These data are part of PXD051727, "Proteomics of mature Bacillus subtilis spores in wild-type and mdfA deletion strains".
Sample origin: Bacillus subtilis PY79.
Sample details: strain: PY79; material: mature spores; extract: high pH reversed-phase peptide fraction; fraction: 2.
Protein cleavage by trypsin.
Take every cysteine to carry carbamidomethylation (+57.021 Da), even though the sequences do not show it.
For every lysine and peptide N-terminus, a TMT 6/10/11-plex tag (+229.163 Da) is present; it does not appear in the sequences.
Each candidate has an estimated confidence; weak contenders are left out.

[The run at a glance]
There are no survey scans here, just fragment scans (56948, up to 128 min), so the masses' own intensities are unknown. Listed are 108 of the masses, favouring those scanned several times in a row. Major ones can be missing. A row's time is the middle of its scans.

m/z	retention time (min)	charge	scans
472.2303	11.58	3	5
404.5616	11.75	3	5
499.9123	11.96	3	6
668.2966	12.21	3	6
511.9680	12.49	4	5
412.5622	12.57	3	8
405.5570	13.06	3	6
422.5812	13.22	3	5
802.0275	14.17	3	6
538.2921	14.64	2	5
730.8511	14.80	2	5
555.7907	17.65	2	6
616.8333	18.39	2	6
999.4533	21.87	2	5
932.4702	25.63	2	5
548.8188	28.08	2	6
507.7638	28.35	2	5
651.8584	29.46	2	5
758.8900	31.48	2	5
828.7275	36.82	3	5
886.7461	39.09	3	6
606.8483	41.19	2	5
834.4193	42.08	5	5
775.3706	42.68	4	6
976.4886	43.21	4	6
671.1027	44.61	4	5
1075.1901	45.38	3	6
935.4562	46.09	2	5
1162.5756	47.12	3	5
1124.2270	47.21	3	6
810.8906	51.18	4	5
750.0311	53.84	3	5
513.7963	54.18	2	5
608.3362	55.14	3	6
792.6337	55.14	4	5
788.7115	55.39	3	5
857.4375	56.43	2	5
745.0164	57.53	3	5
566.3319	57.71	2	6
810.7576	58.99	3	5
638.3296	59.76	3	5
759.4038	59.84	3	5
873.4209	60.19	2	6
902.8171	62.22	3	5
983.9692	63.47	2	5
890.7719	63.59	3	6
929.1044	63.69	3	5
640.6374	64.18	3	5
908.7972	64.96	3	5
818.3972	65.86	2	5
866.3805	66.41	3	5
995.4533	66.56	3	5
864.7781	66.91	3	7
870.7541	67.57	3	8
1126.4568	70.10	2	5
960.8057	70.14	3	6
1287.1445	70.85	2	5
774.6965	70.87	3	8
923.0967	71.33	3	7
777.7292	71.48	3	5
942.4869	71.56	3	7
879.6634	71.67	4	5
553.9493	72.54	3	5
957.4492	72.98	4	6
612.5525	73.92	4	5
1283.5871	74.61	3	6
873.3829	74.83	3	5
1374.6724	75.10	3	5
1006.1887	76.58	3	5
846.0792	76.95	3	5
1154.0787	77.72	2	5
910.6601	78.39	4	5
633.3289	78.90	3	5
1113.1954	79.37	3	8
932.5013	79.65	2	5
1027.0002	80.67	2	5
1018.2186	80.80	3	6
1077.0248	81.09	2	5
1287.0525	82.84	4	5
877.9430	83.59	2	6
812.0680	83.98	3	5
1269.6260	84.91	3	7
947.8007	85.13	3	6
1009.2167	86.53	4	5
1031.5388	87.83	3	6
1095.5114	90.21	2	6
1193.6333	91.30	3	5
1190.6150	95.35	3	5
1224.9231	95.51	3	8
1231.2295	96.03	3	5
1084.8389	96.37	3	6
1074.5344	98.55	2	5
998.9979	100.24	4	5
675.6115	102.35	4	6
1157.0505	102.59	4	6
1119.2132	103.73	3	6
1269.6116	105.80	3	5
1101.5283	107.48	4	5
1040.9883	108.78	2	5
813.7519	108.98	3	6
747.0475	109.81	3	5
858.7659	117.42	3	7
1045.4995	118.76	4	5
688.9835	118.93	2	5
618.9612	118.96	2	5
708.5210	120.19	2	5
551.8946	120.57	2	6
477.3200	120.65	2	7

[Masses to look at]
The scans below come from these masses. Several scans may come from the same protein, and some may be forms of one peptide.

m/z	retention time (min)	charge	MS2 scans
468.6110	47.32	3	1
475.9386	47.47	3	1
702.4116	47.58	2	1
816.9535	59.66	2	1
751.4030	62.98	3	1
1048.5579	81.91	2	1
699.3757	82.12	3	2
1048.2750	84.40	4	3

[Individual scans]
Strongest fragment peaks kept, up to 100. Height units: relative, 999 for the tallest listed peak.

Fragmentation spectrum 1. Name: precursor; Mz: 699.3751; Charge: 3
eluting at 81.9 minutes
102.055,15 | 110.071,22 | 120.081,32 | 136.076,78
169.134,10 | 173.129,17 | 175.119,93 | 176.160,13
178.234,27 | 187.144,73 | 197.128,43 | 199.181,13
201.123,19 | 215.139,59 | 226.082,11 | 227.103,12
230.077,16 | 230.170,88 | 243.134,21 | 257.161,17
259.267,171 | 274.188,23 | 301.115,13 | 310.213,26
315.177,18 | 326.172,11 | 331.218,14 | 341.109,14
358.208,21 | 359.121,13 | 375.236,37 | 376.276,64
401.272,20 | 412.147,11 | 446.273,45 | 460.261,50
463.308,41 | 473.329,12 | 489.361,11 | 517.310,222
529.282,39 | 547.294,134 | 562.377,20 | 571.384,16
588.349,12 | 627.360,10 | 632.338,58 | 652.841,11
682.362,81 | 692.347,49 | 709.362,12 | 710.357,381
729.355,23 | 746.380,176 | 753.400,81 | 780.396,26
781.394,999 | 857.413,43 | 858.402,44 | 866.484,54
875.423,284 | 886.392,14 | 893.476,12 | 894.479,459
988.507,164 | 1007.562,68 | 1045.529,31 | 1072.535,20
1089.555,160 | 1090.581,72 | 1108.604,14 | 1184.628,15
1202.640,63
Leading candidate: TESYAILTLENDAATVR
Confidence: 99%
Not ruled out: none
Source protein: Probable metallophosphoesterase YsnB (ysnB, P94559)
Matched peaks: 102.055 imm(E); 136.076 imm(Y); 173.129 int TV-CO; 175.119 y1; 187.144 int LT-CO; 197.128 int LT-H2O; 201.123 int TV; 215.139 int LT; 230.077 int ND; 230.170 tag ion; 243.134 int LE; 257.161 y2-NH3; 274.188 y2; 301.115 int NDA; 331.218 b1; 341.109 int END-H2O; 358.208 y3-NH3; 359.121 int END; 375.236 y3; 446.273 y4; 460.261 b2; 517.310 y5; 529.282 b3-H2O; 547.294 b3; 632.338 y6; 682.362 a4; 692.347 b4-H2O; 710.357 b4; 729.355 y7-NH3; 746.380 y7; 753.400 a5; 781.394 b5; 857.413 y8-H2O; 858.402 y8-NH3; 866.484 a6; 875.423 y8; 894.479 b6; 988.507 y9; 1007.562 b7; 1072.535 y10-NH3; 1089.555 y10; 1108.604 b8; 1184.628 y11-H2O; 1202.640 y11

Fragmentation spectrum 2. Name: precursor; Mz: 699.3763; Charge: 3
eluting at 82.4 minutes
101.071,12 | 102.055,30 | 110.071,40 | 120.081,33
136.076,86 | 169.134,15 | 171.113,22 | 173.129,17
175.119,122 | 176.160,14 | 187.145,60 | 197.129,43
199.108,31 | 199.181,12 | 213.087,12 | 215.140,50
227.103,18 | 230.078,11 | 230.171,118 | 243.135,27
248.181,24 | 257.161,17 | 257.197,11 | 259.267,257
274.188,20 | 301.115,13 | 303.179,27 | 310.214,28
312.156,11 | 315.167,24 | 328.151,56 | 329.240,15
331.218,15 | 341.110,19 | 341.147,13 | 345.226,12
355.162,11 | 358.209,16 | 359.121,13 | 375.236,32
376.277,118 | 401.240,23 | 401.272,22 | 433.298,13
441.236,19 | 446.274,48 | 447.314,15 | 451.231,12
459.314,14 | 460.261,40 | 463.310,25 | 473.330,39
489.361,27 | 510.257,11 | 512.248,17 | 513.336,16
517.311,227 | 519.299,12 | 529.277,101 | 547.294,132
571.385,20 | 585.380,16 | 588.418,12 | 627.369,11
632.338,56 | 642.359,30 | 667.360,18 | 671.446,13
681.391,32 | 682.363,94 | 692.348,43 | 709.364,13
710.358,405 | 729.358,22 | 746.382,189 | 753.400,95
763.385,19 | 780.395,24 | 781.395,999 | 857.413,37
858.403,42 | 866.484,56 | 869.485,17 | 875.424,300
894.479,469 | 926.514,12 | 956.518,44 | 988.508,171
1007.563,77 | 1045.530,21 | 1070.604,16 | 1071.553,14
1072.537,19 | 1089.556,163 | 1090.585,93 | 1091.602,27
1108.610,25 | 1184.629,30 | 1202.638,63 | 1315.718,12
The same precursor as scan 1. Shared peaks include scan 1's y4, y5, y6, y7, y8, y9, y10 and y11.
Leading candidate: TESYAILTLENDAATVR
Confidence: 99%
Not ruled out: none
Source protein: Probable metallophosphoesterase YsnB (ysnB, P94559)
Matched peaks: 102.055 imm(E); 136.076 imm(Y); 175.119 y1; 187.145 int LT-CO; 197.129 int LT-H2O; 215.140 int LT; 230.078 int ND; 230.171 tag ion; 243.135 int LE; 257.161 y2-NH3; 274.188 y2; 301.115 int NDA; 331.218 b1; 341.110 int END-H2O; 358.209 y3-NH3; 359.121 int END; 375.236 y3; 446.274 y4; 460.261 b2; 517.311 y5; 519.299 a3; 547.294 b3; 632.338 y6; 682.363 a4; 692.348 b4-H2O; 710.358 b4; 729.358 y7-NH3; 746.382 y7; 753.400 a5; 763.385 b5-H2O; 781.395 b5; 857.413 y8-H2O; 858.403 y8-NH3; 866.484 a6; 875.424 y8; 894.479 b6; 988.508 y9; 1007.563 b7; 1071.553 y10-H2O; 1072.537 y10-NH3; 1089.556 y10; 1108.610 b8; 1184.629 y11-H2O; 1202.638 y11; 1315.718 y12

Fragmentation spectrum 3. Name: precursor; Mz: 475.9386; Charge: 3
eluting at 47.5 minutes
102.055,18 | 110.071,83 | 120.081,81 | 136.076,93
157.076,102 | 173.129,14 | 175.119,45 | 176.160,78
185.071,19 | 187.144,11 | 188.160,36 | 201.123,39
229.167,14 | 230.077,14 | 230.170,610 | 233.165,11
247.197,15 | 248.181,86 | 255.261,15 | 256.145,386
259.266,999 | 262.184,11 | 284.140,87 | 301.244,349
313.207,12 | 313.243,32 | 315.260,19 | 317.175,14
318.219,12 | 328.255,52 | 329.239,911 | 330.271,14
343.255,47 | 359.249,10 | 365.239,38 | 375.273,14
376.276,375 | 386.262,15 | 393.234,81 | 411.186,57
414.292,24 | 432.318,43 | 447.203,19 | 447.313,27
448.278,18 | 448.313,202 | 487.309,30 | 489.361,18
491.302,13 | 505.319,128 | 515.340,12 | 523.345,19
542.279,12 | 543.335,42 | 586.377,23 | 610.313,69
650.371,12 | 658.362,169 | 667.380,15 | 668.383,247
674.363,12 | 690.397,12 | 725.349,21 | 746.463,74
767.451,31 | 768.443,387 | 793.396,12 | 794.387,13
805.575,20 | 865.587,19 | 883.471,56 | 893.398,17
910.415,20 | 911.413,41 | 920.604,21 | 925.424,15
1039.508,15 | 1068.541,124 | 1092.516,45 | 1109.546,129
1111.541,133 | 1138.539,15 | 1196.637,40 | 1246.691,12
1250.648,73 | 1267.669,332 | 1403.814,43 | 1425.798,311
Leading candidate: LAEDIQEK + a sodium ion in place of a proton (+21.982 Da) (site open)
Confidence: 40%
Not ruled out: none
Source protein: UPF0478 protein YtxG (ytxG, P40779), if the peptide is right
Matched peaks: 102.055 imm(E); 230.170 tag ion; 315.260 a1; 343.255 b1; 359.249 y1-NH3; 376.276 y1; 414.292 b2; 515.340 a3; 542.279 y7²⁺; 543.335 b3; 658.362 b4; 768.443 y4; 883.471 y5; 1425.798 parent

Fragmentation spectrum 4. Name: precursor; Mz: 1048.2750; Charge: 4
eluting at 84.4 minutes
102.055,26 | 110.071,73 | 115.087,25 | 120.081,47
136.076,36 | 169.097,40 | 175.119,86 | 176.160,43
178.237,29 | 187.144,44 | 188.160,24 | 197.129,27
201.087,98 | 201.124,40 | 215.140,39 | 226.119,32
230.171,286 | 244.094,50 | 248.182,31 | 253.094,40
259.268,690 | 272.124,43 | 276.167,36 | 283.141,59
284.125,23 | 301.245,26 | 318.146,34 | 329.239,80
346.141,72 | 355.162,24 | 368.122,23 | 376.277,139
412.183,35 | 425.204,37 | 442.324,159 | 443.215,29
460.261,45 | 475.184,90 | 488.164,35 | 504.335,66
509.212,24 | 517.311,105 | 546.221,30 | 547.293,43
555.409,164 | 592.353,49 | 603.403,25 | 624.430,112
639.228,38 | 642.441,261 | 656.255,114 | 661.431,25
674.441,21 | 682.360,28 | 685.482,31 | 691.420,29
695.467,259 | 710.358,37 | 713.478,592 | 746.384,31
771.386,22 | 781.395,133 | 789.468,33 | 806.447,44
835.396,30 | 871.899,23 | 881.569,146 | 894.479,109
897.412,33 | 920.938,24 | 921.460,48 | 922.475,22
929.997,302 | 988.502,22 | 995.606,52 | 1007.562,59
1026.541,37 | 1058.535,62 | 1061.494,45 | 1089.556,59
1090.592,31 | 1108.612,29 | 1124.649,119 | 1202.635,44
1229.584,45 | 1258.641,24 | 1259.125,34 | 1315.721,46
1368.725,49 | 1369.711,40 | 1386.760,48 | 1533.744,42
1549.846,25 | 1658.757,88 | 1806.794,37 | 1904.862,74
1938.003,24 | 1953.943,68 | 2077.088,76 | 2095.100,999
Leading candidate: TESYAILTLENDAASVRFYDQAGNEIEDLQ(deam)N(deam)RVTL
Confidence: 50%
Not ruled out: TESYAILTLENDAASVRFYDQAGNEIEDLQN(deam)RVTL picked at isotope +1 (confidence 15%); TESYAILTLENDAASVRFYDQAGNEIEDLQ(deam)NRVTL picked at isotope +1 (confidence 5%)
The 1 Da shift has two readings: isotope or deamidation.
Source protein: a variant or close relative of Probable metallophosphoesterase YsnB (ysnB, P94559), if the peptide is right
Matched peaks (first sequence): 102.055 imm(E); 120.081 imm(F); 136.076 imm(Y); 215.140 y2-H2O; 230.171 tag ion; 460.261 b2; 547.293 b3; 682.360 a4; 710.358 b4; 781.395 b5; 894.479 b6; 1007.562 b7; 1090.592 b8-H2O; 1108.612 b8; 1202.635 y10

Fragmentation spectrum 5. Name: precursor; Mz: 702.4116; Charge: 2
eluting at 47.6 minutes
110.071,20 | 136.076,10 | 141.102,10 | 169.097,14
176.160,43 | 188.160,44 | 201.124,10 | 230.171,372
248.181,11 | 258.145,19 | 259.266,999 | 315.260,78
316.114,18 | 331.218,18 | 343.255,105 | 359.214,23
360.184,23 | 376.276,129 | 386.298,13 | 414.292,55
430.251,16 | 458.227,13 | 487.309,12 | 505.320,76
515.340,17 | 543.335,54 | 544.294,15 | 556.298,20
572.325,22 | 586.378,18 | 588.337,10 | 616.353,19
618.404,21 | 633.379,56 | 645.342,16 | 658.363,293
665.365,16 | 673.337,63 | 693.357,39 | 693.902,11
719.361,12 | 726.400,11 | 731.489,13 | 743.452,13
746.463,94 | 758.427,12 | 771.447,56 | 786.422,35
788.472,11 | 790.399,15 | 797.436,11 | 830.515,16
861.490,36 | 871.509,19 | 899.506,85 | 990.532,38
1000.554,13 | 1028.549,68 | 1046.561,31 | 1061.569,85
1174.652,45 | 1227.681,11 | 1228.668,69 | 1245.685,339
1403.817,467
Leading candidate: LAEDIQEK
Confidence: 99%
Not ruled out: none
Source protein: UPF0478 protein YtxG (ytxG, P40779)
Matched peaks: 230.171 tag ion; 315.260 a1; 316.114 int AED; 343.255 b1; 376.276 y1; 386.298 a2; 414.292 b2; 487.309 y2-H2O; 505.320 y2; 515.340 a3; 543.335 b3; 616.353 y3-NH3; 633.379 y3; 658.363 b4; 693.902 parent-NH3²⁺; 743.452 a5; 746.463 y4; 771.447 b5; 861.490 y5; 871.509 a6; 899.506 b6; 990.532 y6; 1000.554 a7; 1028.549 b7; 1061.569 y7; 1403.817 parent

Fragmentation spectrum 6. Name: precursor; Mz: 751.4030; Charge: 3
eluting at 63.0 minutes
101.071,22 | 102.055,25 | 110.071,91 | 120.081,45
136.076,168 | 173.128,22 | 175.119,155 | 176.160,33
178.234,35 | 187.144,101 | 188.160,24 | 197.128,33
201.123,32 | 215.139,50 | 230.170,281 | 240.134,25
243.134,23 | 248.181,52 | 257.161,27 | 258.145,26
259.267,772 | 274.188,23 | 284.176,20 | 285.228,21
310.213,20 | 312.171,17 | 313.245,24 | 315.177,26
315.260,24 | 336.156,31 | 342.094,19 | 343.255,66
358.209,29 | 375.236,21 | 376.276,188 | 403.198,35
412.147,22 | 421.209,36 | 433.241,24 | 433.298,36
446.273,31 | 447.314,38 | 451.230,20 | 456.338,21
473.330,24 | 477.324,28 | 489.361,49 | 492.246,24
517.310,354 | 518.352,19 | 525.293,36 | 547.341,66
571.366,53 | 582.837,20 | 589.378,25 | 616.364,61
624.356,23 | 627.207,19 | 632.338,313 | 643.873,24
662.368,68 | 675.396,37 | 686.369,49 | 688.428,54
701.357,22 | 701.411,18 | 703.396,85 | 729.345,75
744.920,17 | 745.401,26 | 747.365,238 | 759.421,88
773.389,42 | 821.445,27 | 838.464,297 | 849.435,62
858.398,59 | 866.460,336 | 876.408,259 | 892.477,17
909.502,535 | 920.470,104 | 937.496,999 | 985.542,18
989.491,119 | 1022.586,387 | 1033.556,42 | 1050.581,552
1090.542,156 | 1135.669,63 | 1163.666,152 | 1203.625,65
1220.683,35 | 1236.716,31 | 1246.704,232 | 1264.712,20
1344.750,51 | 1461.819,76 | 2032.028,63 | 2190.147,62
Against scan 2, the neutral mass is about 156.08 Da heavier. Recurring here: scan 2's y1, y2, y3, y4, y5 and y6. Moved by the same mass: that scan's b5 to 937.496 (b6 here), b6 to 1050.581 (b7 here), b7 to 1163.666 (b8 here), b8 to 1264.712 (b9 here).
Leading candidate: RTESYAILTLENDAATVR
Confidence: 90%
Not ruled out: none
Source protein: Probable metallophosphoesterase YsnB (ysnB, P94559)
Matched peaks: 102.055 imm(E); 136.076 imm(Y); 173.128 int TV-CO; 175.119 y1; 187.144 int LT-CO; 197.128 int LT-H2O; 201.123 int TV; 215.139 int LT; 230.170 tag ion; 243.134 int LE; 257.161 y2-NH3; 274.188 y2; 358.209 y3-NH3; 375.236 y3; 446.273 y4; 517.310 y5; 616.364 b3; 632.338 y6; 675.396 a4; 686.369 b4-NH3; 703.396 b4; 744.920 b11-H2O²⁺; 745.401 parent-H2O³⁺; 838.464 a5; 849.435 b5-NH3; 858.398 y8-NH3; 866.460 b5; 909.502 a6; 920.470 b6-NH3; 937.496 b6; 1022.586 a7; 1033.556 b7-NH3; 1050.581 b7; 1135.669 a8; 1163.666 b8; 1236.716 a9; 1246.704 b9-H2O; 1264.712 b9

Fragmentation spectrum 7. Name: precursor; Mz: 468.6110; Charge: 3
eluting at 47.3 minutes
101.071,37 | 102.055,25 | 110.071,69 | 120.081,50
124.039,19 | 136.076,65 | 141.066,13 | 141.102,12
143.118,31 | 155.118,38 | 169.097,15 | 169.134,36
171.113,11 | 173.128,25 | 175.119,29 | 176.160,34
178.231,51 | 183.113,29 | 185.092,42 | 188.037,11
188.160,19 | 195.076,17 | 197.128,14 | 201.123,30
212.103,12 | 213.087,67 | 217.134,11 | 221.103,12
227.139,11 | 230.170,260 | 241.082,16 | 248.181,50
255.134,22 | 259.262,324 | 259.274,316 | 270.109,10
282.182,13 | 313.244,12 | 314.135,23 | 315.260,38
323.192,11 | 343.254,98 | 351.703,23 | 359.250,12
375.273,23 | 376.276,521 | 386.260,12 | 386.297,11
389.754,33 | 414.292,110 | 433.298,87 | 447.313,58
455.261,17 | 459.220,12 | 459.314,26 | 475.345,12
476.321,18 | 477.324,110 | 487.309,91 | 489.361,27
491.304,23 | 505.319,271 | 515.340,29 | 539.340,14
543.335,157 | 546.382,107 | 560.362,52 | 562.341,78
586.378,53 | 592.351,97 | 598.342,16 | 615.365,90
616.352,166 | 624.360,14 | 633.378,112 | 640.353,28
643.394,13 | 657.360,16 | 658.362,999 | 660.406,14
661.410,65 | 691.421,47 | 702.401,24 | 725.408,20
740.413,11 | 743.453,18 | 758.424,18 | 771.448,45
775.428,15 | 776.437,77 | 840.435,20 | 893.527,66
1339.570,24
Same neutral mass as scan 5, at another charge and at about the same time. The peaks in common include scan 5's b1, b2, b3, b4, b5, y1, y2 and y3.
Leading candidate: LAEDIQEK
Confidence: 99%
Not ruled out: none
Source protein: UPF0478 protein YtxG (ytxG, P40779)
Matched peaks: 101.071 imm(Q); 102.055 imm(E); 230.170 tag ion; 315.260 a1; 343.254 b1; 359.250 y1-NH3; 376.276 y1; 386.297 a2; 414.292 b2; 487.309 y2-H2O; 505.319 y2; 515.340 a3; 543.335 b3; 615.365 y3-H2O; 616.352 y3-NH3; 633.378 y3; 640.353 b4-H2O; 658.362 b4; 743.453 a5; 771.448 b5

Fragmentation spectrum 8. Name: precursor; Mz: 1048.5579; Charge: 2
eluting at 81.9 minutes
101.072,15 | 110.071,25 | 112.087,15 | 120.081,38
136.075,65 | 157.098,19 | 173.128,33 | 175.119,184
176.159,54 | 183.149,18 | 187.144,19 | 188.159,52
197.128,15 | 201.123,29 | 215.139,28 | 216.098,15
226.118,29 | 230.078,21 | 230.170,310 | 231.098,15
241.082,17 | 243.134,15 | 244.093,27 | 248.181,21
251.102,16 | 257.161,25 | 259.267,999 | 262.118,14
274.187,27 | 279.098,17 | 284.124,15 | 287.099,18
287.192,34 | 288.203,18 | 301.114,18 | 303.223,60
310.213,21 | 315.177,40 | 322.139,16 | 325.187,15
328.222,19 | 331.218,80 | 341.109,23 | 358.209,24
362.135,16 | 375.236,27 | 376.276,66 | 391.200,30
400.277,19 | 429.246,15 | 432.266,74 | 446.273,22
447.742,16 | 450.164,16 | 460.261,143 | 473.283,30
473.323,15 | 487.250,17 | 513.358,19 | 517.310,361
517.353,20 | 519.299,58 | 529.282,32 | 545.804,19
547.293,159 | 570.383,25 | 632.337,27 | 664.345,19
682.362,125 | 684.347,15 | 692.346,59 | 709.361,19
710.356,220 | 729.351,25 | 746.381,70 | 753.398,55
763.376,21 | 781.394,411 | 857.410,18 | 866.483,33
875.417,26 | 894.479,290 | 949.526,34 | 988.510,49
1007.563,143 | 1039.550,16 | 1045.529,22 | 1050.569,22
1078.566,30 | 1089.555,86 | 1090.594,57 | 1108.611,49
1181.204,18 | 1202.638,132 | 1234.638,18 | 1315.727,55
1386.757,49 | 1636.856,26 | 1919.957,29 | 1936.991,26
The same neutral mass as scan 1, in a different charge state and at about the same time. The peaks in common include that scan's y4, y5, y6, y7, y8, y9, y10 and y11.
Leading candidate: TESYAILTLENDAATVR
Confidence: 99%
Not ruled out: none
Source protein: Probable metallophosphoesterase YsnB (ysnB, P94559)
Matched peaks: 112.087 imm(R-NH3); 136.075 imm(Y); 173.128 int TV-CO; 175.119 y1; 187.144 int LT-CO; 197.128 int LT-H2O; 201.123 int TV; 215.139 int LT; 216.098 int EN-CO; 230.078 int ND; 230.170 tag ion; 243.134 int LE; 244.093 int EN; 251.102 int SY; 257.161 y2-NH3; 274.187 y2; 301.114 int NDA; 303.223 a1; 310.213 int ILT-H2O; 322.139 int SYA; 328.222 int ILT; 331.218 b1; 358.209 y3-NH3; 375.236 y3; 429.246 y4-NH3; 432.266 a2; 446.273 y4; 460.261 b2; 517.310 y5; 519.299 a3; 529.282 b3-H2O; 547.293 b3; 632.337 y6; 682.362 a4; 692.346 b4-H2O; 710.356 b4; 729.351 y7-NH3; 746.381 y7; 753.398 a5; 763.376 b5-H2O; 781.394 b5; 857.410 y8-H2O; 866.483 a6; 875.417 y8; 894.479 b6; 988.510 y9; 1007.563 b7; 1039.550 parent-H2O²⁺; 1089.555 y10; 1090.594 b8-H2O; 1108.611 b8; 1202.638 y11; 1315.727 y12; 1386.757 y13; 1636.856 y15

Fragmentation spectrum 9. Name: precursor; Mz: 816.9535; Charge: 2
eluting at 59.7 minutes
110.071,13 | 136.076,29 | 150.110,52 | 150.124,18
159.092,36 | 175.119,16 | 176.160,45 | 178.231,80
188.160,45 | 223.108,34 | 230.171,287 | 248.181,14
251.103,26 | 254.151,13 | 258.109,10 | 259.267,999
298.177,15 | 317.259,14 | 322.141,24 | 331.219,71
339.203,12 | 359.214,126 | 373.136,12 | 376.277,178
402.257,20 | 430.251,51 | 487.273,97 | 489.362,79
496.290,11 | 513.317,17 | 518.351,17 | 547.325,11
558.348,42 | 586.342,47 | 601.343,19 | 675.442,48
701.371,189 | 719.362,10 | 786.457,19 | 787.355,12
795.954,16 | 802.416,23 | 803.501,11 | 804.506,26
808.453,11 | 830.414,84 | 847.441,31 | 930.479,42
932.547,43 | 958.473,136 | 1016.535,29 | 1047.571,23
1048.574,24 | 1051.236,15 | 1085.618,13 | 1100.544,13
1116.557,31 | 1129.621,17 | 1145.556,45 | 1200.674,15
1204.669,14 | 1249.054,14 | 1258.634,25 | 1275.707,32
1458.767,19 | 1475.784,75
Leading candidate: EAGVDEQWLK
Confidence: 99%
Not ruled out: none
Source protein: UPF0702 transmembrane protein YetF (yetF, O31533)
Matched peaks: 159.092 imm(W); 230.171 tag ion; 331.219 a1; 359.214 b1; 373.136 int DEQ; 376.277 y1; 402.257 a2; 430.251 b2; 487.273 b3; 489.362 y2; 558.348 a4; 586.342 b4; 675.442 y3; 701.371 b5; 802.416 a6; 803.501 y4; 830.414 b6; 930.479 a7; 932.547 y5; 958.473 b7; 1047.571 y6; 1048.574 y6 isotope; 1129.621 y7-NH3

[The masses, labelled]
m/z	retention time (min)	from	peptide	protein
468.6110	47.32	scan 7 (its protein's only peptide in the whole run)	LAEDIQEK	ytxG (rests on one peptide)
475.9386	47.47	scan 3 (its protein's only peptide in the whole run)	LAEDIQEK with a sodium ion in place of a proton (+21.982 Da); the site is not settled (only a guess)	ytxG, if the peptide is right (rests on one peptide)
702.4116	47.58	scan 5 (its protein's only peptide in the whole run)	LAEDIQEK	ytxG (rests on one peptide)
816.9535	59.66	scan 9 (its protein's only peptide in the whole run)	EAGVDEQWLK	yetF (rests on one peptide)
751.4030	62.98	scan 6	RTESYAILTLENDAATVR	ysnB
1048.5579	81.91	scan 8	TESYAILTLENDAATVR	ysnB
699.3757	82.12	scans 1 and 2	TESYAILTLENDAATVR	ysnB
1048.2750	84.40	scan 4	TESYAILTLENDAASVRFYDQAGNEIEDLQ(deam)N(deam)RVTL (only a guess)	a variant or close relative of ysnB, if the peptide is right

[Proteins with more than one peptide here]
- Scans 1, 2, 6 and 8: 2 peptides of Probable metallophosphoesterase YsnB (ysnB, P94559). These scans cover residues 134-151 of its 169 residues. Scan 4 may belong here too.